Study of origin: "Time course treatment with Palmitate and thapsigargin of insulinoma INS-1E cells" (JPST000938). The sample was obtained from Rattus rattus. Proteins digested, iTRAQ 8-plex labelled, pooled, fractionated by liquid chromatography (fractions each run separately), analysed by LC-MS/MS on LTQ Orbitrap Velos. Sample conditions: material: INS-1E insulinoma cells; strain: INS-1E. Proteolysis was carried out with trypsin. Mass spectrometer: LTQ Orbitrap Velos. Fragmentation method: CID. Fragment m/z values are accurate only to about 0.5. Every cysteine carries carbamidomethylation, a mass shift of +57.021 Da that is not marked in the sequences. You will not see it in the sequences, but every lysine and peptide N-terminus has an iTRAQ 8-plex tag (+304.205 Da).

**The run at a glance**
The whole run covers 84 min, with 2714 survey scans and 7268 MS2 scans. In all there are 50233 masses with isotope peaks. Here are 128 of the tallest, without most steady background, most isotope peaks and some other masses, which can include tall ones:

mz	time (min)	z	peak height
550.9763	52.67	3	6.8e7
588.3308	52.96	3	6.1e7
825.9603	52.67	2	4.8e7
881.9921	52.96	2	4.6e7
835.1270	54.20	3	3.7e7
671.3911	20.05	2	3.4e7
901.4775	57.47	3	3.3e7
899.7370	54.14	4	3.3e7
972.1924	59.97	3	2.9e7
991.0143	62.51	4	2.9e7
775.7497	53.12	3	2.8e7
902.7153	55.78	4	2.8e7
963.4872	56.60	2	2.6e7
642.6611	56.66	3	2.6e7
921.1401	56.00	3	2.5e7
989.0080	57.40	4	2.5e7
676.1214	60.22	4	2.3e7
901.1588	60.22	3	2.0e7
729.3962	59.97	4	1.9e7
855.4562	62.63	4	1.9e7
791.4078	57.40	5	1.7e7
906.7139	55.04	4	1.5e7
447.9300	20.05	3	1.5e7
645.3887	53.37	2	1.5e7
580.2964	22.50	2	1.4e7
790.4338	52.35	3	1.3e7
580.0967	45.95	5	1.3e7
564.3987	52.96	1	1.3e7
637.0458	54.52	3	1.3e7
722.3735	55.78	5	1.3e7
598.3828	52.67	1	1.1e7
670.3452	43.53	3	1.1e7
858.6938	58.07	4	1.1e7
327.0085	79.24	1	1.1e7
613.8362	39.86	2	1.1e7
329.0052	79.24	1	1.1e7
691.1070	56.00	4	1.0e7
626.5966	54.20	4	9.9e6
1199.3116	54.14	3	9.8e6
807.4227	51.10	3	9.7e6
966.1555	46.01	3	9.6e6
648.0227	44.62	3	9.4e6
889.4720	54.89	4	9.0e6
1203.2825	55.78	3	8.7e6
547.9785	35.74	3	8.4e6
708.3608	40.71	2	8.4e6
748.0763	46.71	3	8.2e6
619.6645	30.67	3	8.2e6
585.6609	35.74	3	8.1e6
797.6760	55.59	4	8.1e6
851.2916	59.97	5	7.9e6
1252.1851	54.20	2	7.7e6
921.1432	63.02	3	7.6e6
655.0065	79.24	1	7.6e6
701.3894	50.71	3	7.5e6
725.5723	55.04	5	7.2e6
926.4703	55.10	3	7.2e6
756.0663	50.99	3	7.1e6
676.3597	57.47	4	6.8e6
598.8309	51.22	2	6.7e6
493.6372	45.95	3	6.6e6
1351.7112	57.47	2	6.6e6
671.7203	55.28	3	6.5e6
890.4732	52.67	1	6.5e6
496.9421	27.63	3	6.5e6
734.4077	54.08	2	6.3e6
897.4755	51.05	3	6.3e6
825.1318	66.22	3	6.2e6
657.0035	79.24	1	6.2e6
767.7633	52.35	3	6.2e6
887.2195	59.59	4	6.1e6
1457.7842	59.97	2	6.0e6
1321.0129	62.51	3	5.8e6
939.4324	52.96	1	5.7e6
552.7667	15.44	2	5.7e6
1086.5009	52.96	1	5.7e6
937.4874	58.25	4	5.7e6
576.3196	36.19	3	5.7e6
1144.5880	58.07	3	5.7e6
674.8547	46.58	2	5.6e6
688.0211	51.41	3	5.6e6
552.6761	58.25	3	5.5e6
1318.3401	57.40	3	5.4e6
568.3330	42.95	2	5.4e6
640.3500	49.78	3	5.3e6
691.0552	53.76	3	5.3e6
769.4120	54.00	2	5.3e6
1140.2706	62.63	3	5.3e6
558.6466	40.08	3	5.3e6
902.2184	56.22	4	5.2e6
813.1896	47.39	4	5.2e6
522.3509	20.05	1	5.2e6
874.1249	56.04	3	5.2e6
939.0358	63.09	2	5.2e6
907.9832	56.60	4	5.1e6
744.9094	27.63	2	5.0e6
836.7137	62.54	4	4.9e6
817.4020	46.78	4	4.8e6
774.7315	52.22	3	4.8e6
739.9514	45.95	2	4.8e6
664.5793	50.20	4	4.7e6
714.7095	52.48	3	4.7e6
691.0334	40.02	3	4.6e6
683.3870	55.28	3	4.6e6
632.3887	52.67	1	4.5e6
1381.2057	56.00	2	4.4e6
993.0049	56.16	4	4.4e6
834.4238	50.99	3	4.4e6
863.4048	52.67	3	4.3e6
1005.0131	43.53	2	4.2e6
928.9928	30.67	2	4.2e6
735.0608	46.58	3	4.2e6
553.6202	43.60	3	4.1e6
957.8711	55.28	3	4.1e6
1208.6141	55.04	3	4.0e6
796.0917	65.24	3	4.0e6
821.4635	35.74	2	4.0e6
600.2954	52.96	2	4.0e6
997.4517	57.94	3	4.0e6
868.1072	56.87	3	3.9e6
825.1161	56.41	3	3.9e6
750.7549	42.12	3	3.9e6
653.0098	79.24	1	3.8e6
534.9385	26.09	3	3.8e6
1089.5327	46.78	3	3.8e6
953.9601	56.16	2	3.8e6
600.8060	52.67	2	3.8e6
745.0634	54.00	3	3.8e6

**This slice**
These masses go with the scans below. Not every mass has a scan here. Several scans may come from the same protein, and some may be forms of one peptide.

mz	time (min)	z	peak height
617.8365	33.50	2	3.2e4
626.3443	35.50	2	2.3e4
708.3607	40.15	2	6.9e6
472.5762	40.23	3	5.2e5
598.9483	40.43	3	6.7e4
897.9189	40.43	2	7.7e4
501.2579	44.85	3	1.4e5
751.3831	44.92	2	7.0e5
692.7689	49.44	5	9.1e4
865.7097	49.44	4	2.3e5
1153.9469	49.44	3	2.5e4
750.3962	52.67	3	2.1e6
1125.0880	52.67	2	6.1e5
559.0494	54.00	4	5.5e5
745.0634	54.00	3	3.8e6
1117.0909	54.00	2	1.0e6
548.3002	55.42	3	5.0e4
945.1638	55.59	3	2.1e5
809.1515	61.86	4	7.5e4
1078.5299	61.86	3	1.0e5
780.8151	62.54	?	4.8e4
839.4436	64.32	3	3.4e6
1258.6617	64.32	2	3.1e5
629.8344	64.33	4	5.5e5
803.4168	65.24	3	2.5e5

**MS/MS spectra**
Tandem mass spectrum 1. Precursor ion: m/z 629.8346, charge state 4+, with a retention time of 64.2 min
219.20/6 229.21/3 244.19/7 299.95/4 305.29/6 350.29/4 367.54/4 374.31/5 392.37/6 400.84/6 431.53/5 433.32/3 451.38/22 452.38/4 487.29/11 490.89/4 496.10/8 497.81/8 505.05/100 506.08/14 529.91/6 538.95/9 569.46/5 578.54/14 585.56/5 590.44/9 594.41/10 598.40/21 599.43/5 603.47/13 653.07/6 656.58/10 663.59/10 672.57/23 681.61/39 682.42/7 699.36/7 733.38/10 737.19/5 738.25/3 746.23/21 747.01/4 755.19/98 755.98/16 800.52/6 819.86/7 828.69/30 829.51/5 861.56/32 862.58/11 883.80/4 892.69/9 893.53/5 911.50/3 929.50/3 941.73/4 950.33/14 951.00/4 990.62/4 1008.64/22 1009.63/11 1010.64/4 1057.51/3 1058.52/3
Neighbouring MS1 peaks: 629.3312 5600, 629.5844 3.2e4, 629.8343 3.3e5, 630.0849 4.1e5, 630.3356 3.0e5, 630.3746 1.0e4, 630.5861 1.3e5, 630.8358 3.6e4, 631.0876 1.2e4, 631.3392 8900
Match: SLIDQFFGVEFETTM[Oxidation]K
Confidence in the match: firm, 99%
From: Ubiquitin carboxyl-terminal hydrolase (Usp14, Q5U2N2, Rattus norvegicus)
Labelled peaks: 505.05 b6 2+ | 755.19 y10 2+ | 681.61 y9 2+ | 861.56 b5 | 828.69 y11 2+ | 672.57 y9-H2O 2+ | 451.38 y1 | 1008.64 b6 | 598.40 y2 | 578.54 b7 2+ | 950.33 y13 2+ | 603.47 y7 2+ | 487.29 b2-H2O | 862.58 b5 iso1 | 1009.63 b6 iso1 | 733.38 b4 | 656.58 b9 2+ | 590.44 a3 | 892.69 y12 2+ | 538.95 y6 2+ | 699.36 y3 | 392.37 b1 | 400.84 y4 2+ | 800.52 y4 | 653.07 y8 2+ | 599.43 y2 iso1 | 990.62 b6-H2O | 350.29 y3 2+ | 452.38 y1 iso1 | 929.50 y5 | 433.32 y1-H2O | 911.50 y5-H2O

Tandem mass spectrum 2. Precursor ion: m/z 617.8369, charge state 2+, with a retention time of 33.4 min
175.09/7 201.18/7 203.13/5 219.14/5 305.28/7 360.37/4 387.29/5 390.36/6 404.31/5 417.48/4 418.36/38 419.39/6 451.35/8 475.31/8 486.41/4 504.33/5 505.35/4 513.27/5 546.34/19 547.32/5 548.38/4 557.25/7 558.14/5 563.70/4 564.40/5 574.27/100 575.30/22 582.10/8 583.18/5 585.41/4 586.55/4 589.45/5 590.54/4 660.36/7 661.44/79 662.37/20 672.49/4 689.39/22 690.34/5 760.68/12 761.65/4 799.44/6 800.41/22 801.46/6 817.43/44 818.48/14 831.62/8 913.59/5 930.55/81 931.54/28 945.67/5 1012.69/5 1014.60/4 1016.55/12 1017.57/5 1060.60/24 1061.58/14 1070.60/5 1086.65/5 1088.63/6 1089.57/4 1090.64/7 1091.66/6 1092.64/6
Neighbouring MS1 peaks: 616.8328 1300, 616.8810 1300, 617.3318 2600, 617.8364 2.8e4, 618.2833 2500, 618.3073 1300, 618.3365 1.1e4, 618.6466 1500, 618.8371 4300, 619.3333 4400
Match: LQDVANDR
Confidence in the match: good, 90%
Labelled peaks: 574.27 y5 | 661.44 b3 | 817.43 y7 | 418.36 b1 | 1060.60 b7 | 800.41 y7-NH3 | 689.39 y6 | 575.30 y5 iso1 | 662.37 b3 iso1 | 546.34 b2 | 818.48 y7 iso1 | 1061.58 b7 iso1 | 760.68 b4 | 831.62 b5 | 475.31 y4 | 557.25 y5-NH3 | 175.09 y1 | 801.46 y7-NH3 iso1 | 799.44 y7-H2O | 390.36 a1 | 419.39 b1 iso1 | 547.32 b2 iso1 | 690.34 y6 iso1 | 404.31 y3 | 387.29 y3-NH3 | 945.67 b6 | 761.65 b4 iso1

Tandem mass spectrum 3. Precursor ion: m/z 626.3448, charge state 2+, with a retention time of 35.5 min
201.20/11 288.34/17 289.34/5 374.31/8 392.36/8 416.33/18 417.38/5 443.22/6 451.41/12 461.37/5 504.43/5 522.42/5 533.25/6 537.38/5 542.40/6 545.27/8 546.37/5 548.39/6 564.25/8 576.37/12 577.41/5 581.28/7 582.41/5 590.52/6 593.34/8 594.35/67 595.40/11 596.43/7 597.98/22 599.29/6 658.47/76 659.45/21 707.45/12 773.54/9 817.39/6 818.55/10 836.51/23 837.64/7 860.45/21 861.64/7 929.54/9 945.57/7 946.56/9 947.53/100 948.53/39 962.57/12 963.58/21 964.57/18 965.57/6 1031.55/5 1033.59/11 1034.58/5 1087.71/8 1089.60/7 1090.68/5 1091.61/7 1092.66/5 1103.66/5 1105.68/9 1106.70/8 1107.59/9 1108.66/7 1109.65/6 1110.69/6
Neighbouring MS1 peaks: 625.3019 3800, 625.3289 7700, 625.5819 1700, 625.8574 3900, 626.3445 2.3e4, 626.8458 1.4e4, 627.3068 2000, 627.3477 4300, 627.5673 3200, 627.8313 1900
Match: SSDLEQLR
Confidence in the match: firm, 99%
From: Proton-coupled zinc antiporter SLC30A9, mitochondrial (Slc30a9, A0A8I5ZUD8, Rattus norvegicus)
Labelled peaks: 947.53 b6-NH3 | 658.47 y5 | 594.35 b3 | 948.53 b6-NH3 iso1 | 836.51 b5 | 860.45 y7 | 659.45 y5 iso1 | 964.57 b6 | 416.33 y3 | 288.34 y2 | 576.37 b3-H2O | 707.45 b4 | 451.41 a2 | 595.40 b3 iso1 | 818.55 b5-H2O | 946.56 b6-H2O | 773.54 y6 | 392.36 b1 | 861.64 y7 iso1 | 837.64 b5 iso1 | 965.57 b6 iso1 | 461.37 b2-H2O | 577.41 b3-H2O iso1 | 417.38 y3 iso1

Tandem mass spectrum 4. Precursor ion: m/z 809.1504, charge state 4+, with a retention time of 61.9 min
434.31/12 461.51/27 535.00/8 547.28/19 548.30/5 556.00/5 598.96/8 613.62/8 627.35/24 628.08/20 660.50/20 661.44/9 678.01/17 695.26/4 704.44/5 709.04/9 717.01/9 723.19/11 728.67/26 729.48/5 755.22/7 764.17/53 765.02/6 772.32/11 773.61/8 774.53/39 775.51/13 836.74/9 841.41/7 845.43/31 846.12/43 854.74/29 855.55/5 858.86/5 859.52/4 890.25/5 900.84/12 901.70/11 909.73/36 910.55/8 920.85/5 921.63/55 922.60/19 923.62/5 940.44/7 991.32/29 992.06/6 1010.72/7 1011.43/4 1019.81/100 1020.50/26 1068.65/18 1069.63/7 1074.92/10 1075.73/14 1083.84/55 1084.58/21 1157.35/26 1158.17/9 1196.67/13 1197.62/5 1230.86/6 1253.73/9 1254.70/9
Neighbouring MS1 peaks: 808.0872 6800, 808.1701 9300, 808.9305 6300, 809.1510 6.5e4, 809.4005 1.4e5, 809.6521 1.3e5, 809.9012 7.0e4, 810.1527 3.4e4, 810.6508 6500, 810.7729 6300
Match: EILNFFQGYQYATEDGLVHTNDQAR
Confidence in the match: firm, 99%
From: Epithelial splicing regulatory protein 1 (Esrp1, F1LP81, Rattus norvegicus)
Labelled peaks: 1019.81 y18 2+ | 921.63 b5 | 1083.84 y19 2+ | 764.17 y14 2+ | 774.53 b4 | 909.73 y16 2+ | 845.43 y15 2+ | 991.32 y17 2+ | 461.51 b5 2+ | 728.67 y13 2+ | 1157.35 y20 2+ | 660.50 b3 | 922.60 b5 iso1 | 1068.65 b6 | 678.01 y12 2+ | 1196.67 b7 | 775.51 b4 iso1 | 434.31 b1 | 1253.73 b8 | 1254.70 b8 iso1 | 661.44 b3 iso1 | 535.00 b6 2+ | 1069.63 b6 iso1 | 841.41 y7 | 1230.86 y21 2+ | 556.00 y10 2+ | 1197.62 b7 iso1 | 704.44 y6 | 890.25 b12 2+

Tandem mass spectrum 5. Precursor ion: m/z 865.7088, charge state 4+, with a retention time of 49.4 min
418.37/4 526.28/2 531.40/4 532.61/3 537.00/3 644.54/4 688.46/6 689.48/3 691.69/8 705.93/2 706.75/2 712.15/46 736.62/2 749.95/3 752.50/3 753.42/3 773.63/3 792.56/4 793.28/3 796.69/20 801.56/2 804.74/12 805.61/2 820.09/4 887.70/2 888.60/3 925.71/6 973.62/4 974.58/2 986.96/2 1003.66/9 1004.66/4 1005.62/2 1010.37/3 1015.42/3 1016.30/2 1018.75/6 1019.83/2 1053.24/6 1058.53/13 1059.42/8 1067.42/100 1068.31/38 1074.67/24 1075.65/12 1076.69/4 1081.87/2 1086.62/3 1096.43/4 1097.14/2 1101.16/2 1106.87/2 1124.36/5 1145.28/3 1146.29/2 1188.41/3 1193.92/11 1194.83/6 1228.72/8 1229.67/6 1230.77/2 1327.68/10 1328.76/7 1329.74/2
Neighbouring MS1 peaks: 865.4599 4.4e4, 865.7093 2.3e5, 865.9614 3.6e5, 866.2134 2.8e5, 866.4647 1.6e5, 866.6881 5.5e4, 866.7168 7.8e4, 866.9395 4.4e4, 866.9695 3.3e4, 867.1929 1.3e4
Match: ILLEDDAPGVPGEIEPEPGYRGDREK
Confidence in the match: firm, 99%
From: Chromodomain helicase DNA binding protein 3 (Chd3, A0A8I6GIY0, Rattus norvegicus)
Labelled peaks: 1067.42 y16 2+ | 712.15 y16 3+ | 1074.67 b7 | 1058.53 y16-H2O 2+ or y16-NH3 2+ | 804.74 y11 2+ | 1075.65 b7 iso1 | 1193.92 y19 2+ | 1327.68 b10 | 1003.66 b6 | 691.69 y9 2+ | 1228.72 b9 | 1328.76 b10 iso1 | 1018.75 y15 2+ | 925.71 y13 2+ | 1229.67 b9 iso1 | 1004.66 b6 iso1 | 418.37 b1 | 644.54 b3 | 531.40 b2 | 773.63 b4 | 888.60 b5 | 1145.28 y18 2+ | 736.62 y3

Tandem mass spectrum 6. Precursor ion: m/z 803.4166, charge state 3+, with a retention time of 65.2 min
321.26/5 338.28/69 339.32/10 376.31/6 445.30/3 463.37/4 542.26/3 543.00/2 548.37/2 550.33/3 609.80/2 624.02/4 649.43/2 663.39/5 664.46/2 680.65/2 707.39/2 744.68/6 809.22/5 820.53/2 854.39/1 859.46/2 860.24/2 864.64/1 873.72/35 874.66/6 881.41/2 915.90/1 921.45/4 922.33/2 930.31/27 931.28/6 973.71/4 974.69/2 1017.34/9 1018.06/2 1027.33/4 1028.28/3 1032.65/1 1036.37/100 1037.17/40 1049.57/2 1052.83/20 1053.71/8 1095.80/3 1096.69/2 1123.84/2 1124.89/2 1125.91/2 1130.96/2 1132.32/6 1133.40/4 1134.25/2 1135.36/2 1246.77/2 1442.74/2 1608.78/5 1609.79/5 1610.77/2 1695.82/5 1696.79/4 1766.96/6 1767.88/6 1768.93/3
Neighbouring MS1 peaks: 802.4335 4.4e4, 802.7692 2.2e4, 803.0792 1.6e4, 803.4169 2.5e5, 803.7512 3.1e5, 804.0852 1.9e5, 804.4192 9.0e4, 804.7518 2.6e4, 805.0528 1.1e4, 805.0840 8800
Match: no reliable match

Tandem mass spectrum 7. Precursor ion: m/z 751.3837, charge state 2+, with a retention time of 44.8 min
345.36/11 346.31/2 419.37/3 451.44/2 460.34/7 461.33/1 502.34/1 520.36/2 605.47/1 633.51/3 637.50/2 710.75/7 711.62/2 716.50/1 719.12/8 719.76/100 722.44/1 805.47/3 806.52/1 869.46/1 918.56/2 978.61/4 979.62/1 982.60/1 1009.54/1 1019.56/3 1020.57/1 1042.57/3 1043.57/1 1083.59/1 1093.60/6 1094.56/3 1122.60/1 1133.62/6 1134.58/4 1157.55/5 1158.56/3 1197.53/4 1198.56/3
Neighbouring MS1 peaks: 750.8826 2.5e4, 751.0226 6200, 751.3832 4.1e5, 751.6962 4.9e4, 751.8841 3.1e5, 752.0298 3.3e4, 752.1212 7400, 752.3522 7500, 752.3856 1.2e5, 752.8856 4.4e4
Match: NTIM[Oxidation]FDDIGR
Confidence in the match: good, 90%
From: Ubiquitin-like domain-containing CTD phosphatase 1 (Ublcp1, Q5FWT7, Rattus norvegicus)
Labelled peaks: 345.36 y3 | 460.34 y4 | 1157.55 b7 | 419.37 b1 | 1158.56 b7 iso1 | 1042.57 b6 | 633.51 b3 | 1043.57 b6 iso1 | 461.33 y4 iso1

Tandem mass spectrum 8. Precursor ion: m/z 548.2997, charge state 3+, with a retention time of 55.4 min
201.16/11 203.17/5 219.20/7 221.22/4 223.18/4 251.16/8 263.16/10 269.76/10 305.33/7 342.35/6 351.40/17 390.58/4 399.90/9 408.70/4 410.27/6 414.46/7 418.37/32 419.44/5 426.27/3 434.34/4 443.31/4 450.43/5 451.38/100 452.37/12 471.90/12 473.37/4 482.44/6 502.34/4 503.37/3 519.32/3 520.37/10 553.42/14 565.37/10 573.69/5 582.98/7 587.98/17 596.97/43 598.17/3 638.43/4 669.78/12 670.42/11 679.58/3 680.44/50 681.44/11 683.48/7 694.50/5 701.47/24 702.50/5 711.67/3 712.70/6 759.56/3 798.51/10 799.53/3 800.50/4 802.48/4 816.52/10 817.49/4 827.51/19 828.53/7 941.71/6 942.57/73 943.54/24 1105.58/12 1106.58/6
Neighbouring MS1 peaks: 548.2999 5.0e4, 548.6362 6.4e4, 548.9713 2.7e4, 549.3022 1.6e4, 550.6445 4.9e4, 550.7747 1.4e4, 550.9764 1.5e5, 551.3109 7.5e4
Match: IDFFDYSK
Confidence in the match: firm, 99%
From: Ring finger protein 216 (Rnf216, A0ABK0L925, Rattus norvegicus)
Labelled peaks: 451.38 y1 | 942.57 b5 | 680.44 b3 | 596.97 b7 2+ | 418.37 b1 | 943.54 b5 iso1 | 701.47 y3 | 827.51 b4 | 351.40 y3 2+ | 587.98 b7-H2O 2+ | 553.42 b6 2+ | 1105.58 b6 | 471.90 b5 2+ | 452.37 y1 iso1 | 681.44 b3 iso1 | 269.76 y2 2+ | 816.52 y4 | 798.51 y4-H2O | 520.37 y2-H2O | 399.90 y4-H2O 2+ | 683.48 y3-H2O | 414.46 b4 2+ | 828.53 b4 iso1 | 482.44 y5 2+ | 1106.58 b6 iso1 | 702.50 y3 iso1 | 419.44 b1 iso1 | 434.34 y1-NH3 | 817.49 y4 iso1 | 408.70 y4 2+ | 799.53 y4-H2O iso1

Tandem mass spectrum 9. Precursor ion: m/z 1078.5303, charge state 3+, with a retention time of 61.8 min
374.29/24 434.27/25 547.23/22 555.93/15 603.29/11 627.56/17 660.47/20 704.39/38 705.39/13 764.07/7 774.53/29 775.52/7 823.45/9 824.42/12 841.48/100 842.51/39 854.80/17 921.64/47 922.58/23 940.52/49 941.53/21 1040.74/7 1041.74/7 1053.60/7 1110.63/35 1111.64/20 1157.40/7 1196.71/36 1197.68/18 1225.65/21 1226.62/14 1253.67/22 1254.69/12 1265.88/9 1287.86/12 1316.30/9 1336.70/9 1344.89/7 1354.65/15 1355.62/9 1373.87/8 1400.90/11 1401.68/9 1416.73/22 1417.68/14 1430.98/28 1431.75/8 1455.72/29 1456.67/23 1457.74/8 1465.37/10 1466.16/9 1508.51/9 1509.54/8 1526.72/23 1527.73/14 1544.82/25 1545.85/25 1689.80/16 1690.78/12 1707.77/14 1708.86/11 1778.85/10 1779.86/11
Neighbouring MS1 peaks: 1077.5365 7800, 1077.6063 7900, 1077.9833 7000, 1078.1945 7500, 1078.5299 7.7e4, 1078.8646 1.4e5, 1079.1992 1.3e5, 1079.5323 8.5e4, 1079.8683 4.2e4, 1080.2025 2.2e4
Same neutral mass as scan 4, in a different charge state and at about the same time. Recurring here: scan 4's b5, b7, b8, y6, y7, y10 2+, y14 2+ and y20 2+.
Match: EILNFFQGYQYATEDGLVHTNDQAR
Confidence in the match: firm, 99%
From: Epithelial splicing regulatory protein 1 (Esrp1, F1LP81, Rattus norvegicus)
Labelled peaks: 841.48 y7 | 940.52 y8 | 921.64 b5 | 842.51 y7 iso1 | 704.39 y6 | 1196.71 b7 | 1110.63 y10 | 1455.72 y13 | 774.53 b4 | 1430.98 b22 2+ | 1545.85 b10 iso1 | 1544.82 b10 | 434.27 b1 | 374.29 y3 | 1456.67 y13 iso1 | 1526.72 y14 | 922.58 b5 iso1 | 1253.67 b8 | 1416.73 b9 | 1225.65 y11 | 941.53 y8 iso1 | 660.47 b3 | 1111.64 y10 iso1 | 1197.68 b7 iso1 | 627.56 b8 2+ | 1689.80 y15 | 1354.65 y12 | 555.93 y10 2+ | 1226.62 y11 iso1 | 1527.73 y14 iso1 | 1417.68 b9 iso1 | 1707.77 b11 | 705.39 y6 iso1 | 1254.69 b8 iso1 | 824.42 y7-NH3 | 1287.86 y22 2+ | 1690.78 y15 iso1 | 1400.90 y24 2+ | 1708.86 b11 iso1 | 1779.86 b12 iso1 | 603.29 y5 | 1778.85 b12 | 823.45 y7-H2O | 1336.70 y12-H2O | 1355.62 y12 iso1 | 1265.88 b19 2+ | 1316.30 b20 2+ | 1040.74 a6 | 764.07 y14 2+ | 1157.40 y20 2+ | 1053.60 y9 | 775.52 b4 iso1

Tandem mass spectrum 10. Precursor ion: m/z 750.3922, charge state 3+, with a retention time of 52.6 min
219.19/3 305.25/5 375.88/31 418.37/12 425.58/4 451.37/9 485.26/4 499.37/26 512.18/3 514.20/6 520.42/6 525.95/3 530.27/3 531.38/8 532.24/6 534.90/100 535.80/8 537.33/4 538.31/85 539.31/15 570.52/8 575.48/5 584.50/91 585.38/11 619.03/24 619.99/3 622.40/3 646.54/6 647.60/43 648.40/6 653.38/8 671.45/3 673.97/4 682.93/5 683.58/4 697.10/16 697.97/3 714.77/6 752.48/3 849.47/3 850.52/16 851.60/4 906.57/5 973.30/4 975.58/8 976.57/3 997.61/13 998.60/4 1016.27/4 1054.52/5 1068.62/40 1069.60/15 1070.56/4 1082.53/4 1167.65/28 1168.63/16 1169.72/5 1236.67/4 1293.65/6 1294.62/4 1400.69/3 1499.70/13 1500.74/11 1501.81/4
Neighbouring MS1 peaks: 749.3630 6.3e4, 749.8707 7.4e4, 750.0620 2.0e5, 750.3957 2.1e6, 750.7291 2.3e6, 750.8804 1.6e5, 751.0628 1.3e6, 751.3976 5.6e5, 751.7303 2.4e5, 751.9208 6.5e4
Match: none found

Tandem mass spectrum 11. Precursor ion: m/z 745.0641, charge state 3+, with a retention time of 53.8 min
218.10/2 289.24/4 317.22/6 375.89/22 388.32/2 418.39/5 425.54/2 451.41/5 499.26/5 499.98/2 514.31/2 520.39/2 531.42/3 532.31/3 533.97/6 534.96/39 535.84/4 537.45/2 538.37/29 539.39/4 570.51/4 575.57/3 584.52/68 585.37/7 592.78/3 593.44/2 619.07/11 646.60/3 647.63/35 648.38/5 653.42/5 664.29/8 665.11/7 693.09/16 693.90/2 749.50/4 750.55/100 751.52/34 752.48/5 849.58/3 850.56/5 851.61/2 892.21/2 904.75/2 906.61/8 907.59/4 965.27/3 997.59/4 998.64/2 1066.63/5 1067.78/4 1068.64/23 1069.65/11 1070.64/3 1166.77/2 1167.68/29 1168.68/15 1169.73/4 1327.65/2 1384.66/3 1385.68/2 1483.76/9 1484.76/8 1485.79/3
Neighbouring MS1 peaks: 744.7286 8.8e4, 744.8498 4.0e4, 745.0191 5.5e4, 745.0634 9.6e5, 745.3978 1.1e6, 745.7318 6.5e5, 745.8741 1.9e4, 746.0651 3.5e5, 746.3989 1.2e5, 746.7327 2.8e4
Match: ILDGM[Oxidation]FAVCGVPDSK
Confidence in the match: firm, 99%
From: Histidine--tRNA ligase, cytoplasmic (Hars1, Q4QQV4, Rattus norvegicus)
Labelled peaks: 750.55 y4 | 584.52 b8 2+ | 534.96 b7 2+ | 751.52 y4 iso1 | 1167.68 b8 | 538.37 y2 | 1068.64 b7 | 375.89 y4 2+ | 693.09 b10 2+ | 1168.68 b8 iso1 | 619.07 y9 2+ | 1069.65 b7 iso1 | 1483.76 b11 | 906.61 y6 | 1484.76 b11 iso1 | 533.97 y7 2+ | 850.56 b5 | 451.41 y1 | 653.42 y3 | 418.39 b1 | 1066.63 y7 | 997.59 b6 | 907.59 y6 iso1 | 539.39 y2 iso1 | 1067.78 y7 iso1 | 646.60 b3 | 849.58 y5 | 1384.66 b10 | 575.57 b8-H2O 2+ | 531.42 b2 | 892.21 b14 2+ | 1385.68 b10 iso1 | 1327.65 b9 | 851.61 b5 iso1 | 998.64 b6 iso1

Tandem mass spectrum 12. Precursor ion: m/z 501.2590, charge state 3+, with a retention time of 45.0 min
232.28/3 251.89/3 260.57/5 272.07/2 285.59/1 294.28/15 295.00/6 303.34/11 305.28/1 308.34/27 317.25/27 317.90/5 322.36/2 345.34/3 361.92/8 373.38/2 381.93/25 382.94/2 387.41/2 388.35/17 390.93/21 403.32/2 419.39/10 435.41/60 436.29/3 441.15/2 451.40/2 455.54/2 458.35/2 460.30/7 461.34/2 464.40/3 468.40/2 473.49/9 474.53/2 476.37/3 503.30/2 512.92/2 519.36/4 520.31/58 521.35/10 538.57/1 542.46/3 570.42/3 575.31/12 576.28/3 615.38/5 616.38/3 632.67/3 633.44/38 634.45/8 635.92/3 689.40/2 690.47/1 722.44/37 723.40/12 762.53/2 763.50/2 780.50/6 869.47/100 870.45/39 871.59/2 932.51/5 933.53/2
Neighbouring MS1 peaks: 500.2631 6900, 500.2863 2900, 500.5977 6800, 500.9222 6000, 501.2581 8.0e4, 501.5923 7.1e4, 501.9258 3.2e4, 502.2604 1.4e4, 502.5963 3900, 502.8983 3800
Same neutral mass as scan 7, in a different charge state and at about the same time. The peaks in common include scan 7's b1, b3, y3 and y4.
Match: NTIM[Oxidation]FDDIGR
Confidence in the match: firm, 99%
From: Ubiquitin-like domain-containing CTD phosphatase 1 (Ublcp1, Q5FWT7, Rattus norvegicus)
Labelled peaks: 869.47 y7 | 435.41 y7 2+ | 520.31 b2 | 870.45 y7 iso1 | 633.44 b3 | 722.44 y6 | 317.25 b3 2+ | 390.93 b4 2+ | 575.31 y5 | 723.40 y6 iso1 | 521.35 b2 iso1 | 419.39 b1 | 361.92 y6 2+ | 634.45 b3 iso1 | 460.30 y4 | 780.50 b4 | 615.38 b3-H2O | 464.40 b5 2+ | 542.46 y9 2+ | 232.28 y2 | 345.34 y3 | 576.28 y5 iso1 | 635.92 b8 2+ | 570.42 b7-H2O 2+ | 503.30 b2-NH3 | 762.53 b4-H2O | 461.34 y4 iso1

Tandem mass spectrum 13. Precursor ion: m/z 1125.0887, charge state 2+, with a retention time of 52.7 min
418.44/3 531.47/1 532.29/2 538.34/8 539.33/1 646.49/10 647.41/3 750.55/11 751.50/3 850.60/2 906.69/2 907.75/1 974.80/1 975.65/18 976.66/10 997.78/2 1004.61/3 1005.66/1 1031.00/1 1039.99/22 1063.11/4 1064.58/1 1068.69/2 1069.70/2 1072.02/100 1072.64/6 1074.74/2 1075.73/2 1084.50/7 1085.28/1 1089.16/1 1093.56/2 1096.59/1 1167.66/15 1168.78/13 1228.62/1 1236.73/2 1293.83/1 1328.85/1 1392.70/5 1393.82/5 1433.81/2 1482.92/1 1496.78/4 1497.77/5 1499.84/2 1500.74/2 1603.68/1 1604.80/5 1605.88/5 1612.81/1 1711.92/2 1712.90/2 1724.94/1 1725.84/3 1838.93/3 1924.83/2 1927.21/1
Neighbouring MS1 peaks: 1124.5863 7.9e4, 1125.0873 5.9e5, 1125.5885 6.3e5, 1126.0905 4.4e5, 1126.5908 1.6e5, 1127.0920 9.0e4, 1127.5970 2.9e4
Match: ILDGM[Dioxidation]FAVCGVPDSK
Confidence in the match: tentative, 40%
From: Histidine--tRNA ligase, cytoplasmic (Hars1, Q4QQV4, Rattus norvegicus), if the peptide is right
Labelled peaks: 750.55 y4 | 646.49 b3 | 538.34 y2 | 1084.50 b7 | 647.41 b3 iso1 | 751.50 y4 iso1 | 418.44 b1 | 906.69 y6 | 1500.74 b11 iso1 | 1499.84 b11 | 1711.92 b13 | 539.33 y2 iso1 | 907.75 y6 iso1

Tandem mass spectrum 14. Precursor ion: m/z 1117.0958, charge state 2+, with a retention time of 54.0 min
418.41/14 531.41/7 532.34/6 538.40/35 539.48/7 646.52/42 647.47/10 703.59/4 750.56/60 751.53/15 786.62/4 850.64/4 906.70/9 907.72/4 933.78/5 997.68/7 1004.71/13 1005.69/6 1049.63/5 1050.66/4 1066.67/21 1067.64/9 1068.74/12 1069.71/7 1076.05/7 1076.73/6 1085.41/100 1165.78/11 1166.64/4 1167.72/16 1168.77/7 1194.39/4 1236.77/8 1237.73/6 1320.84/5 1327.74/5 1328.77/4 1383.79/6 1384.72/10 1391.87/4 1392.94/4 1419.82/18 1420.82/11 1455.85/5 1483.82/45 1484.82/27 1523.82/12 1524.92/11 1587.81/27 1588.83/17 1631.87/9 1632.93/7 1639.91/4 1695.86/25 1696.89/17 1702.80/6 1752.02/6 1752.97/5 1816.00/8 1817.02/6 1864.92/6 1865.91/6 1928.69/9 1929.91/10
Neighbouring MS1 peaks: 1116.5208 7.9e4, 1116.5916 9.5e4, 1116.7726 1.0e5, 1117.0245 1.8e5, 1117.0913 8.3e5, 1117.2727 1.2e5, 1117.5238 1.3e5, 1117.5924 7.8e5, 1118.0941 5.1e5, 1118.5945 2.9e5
Same neutral mass as scan 11, at another charge and at about the same time. Shared peaks include scan 11's b8, b9, b10, b11, y2, y4, y6 and y7.
Match: ILDGM[Oxidation]FAVCGVPDSK
Confidence in the match: firm, 99%
From: Histidine--tRNA ligase, cytoplasmic (Hars1, Q4QQV4, Rattus norvegicus)
Labelled peaks: 750.56 y4 | 1483.82 b11 | 646.52 b3 | 538.40 y2 | 1484.82 b11 iso1 | 1587.81 y12 | 1695.86 b13 | 1066.67 y7 | 1588.83 y12 iso1 | 1696.89 b13 iso1 | 1167.72 b8 | 751.53 y4 iso1 | 418.41 b1 | 1068.74 b7 | 1165.78 y8 | 1384.72 b10 | 647.47 b3 iso1 | 1067.64 y7 iso1 | 906.70 y6 | 1236.77 y9 | 1816.00 y14 | 531.41 b2 | 1069.71 b7 iso1 | 997.68 b6 | 539.48 y2 iso1 | 1168.77 b8 iso1 | 1817.02 y14 iso1 | 1383.79 y10 | 1702.80 y13 | 1237.73 y9 iso1 | 1049.63 y7-NH3 | 1455.85 a11 | 1327.74 b9 | 850.64 b5 | 1328.77 b9 iso1 | 703.59 b4 | 1166.64 y8 iso1 | 907.72 y6 iso1

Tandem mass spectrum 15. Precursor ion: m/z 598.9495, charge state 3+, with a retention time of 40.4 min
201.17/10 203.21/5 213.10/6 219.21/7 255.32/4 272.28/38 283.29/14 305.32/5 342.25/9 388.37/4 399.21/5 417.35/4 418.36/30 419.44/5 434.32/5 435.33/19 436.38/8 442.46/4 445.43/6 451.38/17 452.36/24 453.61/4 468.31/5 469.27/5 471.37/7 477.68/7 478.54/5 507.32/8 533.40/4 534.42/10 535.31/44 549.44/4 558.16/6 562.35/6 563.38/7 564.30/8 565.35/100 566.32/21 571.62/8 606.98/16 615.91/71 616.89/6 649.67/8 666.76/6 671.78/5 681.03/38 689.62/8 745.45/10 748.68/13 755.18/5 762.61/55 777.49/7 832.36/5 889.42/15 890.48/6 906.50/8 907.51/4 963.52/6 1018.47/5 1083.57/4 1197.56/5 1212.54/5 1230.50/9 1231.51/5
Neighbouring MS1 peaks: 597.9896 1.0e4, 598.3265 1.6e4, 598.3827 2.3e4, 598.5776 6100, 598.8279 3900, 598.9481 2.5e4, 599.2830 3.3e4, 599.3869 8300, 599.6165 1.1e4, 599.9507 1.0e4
Match: LM[Oxidation]PDEGSM[Oxidation]YYPR
Confidence in the match: firm, 99%
From: Ganglioside-induced differentiation-associated protein 1 (Gdap1, D4A5X7, Rattus norvegicus)
Labelled peaks: 565.35 b2 | 615.91 y10 2+ | 762.61 b10 2+ | 681.03 b9 2+ | 272.28 y2 | 418.36 b1 | 566.32 b2 iso1 | 435.33 y3 | 606.98 y10-H2O 2+ | 889.42 y7 | 283.29 b2 2+ | 745.45 y5 | 1230.50 y10 | 906.50 b5 | 777.49 b4 | 963.52 b6 | 890.48 y7 iso1 | 445.43 y7 2+ | 1231.51 y10 iso1 | 419.44 b1 iso1 | 1018.47 y8 | 1212.54 y10-H2O | 1197.56 b8 | 832.36 y6 | 907.51 b5 iso1

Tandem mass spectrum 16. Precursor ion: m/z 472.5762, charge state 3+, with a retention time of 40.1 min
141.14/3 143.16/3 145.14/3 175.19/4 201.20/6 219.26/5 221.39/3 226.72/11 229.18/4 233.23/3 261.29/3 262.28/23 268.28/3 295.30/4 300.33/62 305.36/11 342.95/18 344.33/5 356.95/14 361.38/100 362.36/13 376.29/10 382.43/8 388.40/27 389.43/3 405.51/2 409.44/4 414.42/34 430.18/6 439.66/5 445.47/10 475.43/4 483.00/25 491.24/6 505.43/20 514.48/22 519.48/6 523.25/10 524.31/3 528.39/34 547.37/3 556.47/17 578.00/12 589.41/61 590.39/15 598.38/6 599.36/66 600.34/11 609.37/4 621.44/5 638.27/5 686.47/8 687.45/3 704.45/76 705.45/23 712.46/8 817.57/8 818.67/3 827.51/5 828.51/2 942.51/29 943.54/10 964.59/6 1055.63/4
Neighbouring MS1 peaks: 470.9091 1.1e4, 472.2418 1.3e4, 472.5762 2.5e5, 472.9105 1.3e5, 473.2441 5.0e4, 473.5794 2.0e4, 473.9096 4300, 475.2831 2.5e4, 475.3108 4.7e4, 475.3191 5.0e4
Match: M[Oxidation]M[Oxidation]LDDIVSR
Confidence in the match: firm, 99%
From: Far upstream element-binding protein 2 (Khsrp, Q99PF5, Rattus norvegicus)
Labelled peaks: 361.38 y3 | 704.45 y6 | 599.36 b2 | 300.33 b2 2+ | 589.41 y5 | 414.42 b4 2+ | 528.39 b6 2+ | 942.51 b5 | 483.00 y8 2+ | 705.45 y6 iso1 | 262.28 y2 | 590.39 y5 iso1 | 356.95 b3 2+ | 362.36 y3 iso1 | 578.00 b7 2+ | 226.72 b1 2+ | 600.34 b2 iso1 | 943.54 b5 iso1 | 686.47 y6-H2O | 712.46 b3 | 817.57 y7 | 964.59 y8 | 827.51 b4 | 621.44 b8 2+ | 175.19 y1 | 1055.63 b6 | 409.44 y7 2+ | 295.30 y5 2+ | 818.67 y7 iso1 | 828.51 b4 iso1

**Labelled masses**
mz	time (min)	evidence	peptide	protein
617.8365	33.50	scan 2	LQDVANDR	-
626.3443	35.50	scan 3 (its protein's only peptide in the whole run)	SSDLEQLR	Slc30a9 (rests on one peptide)
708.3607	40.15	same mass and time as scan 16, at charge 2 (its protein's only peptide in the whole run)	M[Oxidation]M[Oxidation]LDDIVSR	Khsrp (rests on one peptide)
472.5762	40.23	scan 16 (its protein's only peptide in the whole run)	M[Oxidation]M[Oxidation]LDDIVSR	Khsrp (rests on one peptide)
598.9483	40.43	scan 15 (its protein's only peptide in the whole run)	LM[Oxidation]PDEGSM[Oxidation]YYPR	Gdap1 (rests on one peptide)
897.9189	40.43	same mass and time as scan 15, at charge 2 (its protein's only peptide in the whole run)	LM[Oxidation]PDEGSM[Oxidation]YYPR	Gdap1 (rests on one peptide)
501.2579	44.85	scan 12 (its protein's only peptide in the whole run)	NTIM[Oxidation]FDDIGR	Ublcp1 (rests on one peptide)
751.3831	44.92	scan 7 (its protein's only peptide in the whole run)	NTIM[Oxidation]FDDIGR	Ublcp1 (rests on one peptide)
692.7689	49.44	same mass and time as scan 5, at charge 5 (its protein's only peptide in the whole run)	ILLEDDAPGVPGEIEPEPGYRGDREK	Chd3 (rests on one peptide)
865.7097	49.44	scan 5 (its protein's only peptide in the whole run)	ILLEDDAPGVPGEIEPEPGYRGDREK	Chd3 (rests on one peptide)
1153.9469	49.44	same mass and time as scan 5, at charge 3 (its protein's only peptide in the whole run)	ILLEDDAPGVPGEIEPEPGYRGDREK	Chd3 (rests on one peptide)
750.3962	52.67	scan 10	unassigned	-
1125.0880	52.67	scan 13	ILDGM[Dioxidation]FAVCGVPDSK (only a guess)	Hars1, if the peptide is right
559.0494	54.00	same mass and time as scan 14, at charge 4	ILDGM[Oxidation]FAVCGVPDSK	Hars1
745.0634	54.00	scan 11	ILDGM[Oxidation]FAVCGVPDSK	Hars1
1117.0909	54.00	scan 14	ILDGM[Oxidation]FAVCGVPDSK	Hars1
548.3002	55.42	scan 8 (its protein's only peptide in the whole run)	IDFFDYSK	Rnf216 (rests on one peptide)
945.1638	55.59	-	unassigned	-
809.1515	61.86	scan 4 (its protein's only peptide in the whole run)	EILNFFQGYQYATEDGLVHTNDQAR	Esrp1 (rests on one peptide)
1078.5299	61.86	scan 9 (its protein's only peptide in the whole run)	EILNFFQGYQYATEDGLVHTNDQAR	Esrp1 (rests on one peptide)
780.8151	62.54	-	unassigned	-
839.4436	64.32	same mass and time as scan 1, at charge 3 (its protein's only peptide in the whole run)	SLIDQFFGVEFETTM[Oxidation]K	Usp14 (rests on one peptide)
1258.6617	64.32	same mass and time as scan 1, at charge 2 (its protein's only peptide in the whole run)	SLIDQFFGVEFETTM[Oxidation]K	Usp14 (rests on one peptide)
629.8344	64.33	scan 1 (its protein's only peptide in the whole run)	SLIDQFFGVEFETTM[Oxidation]K	Usp14 (rests on one peptide)
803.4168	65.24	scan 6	unassigned	-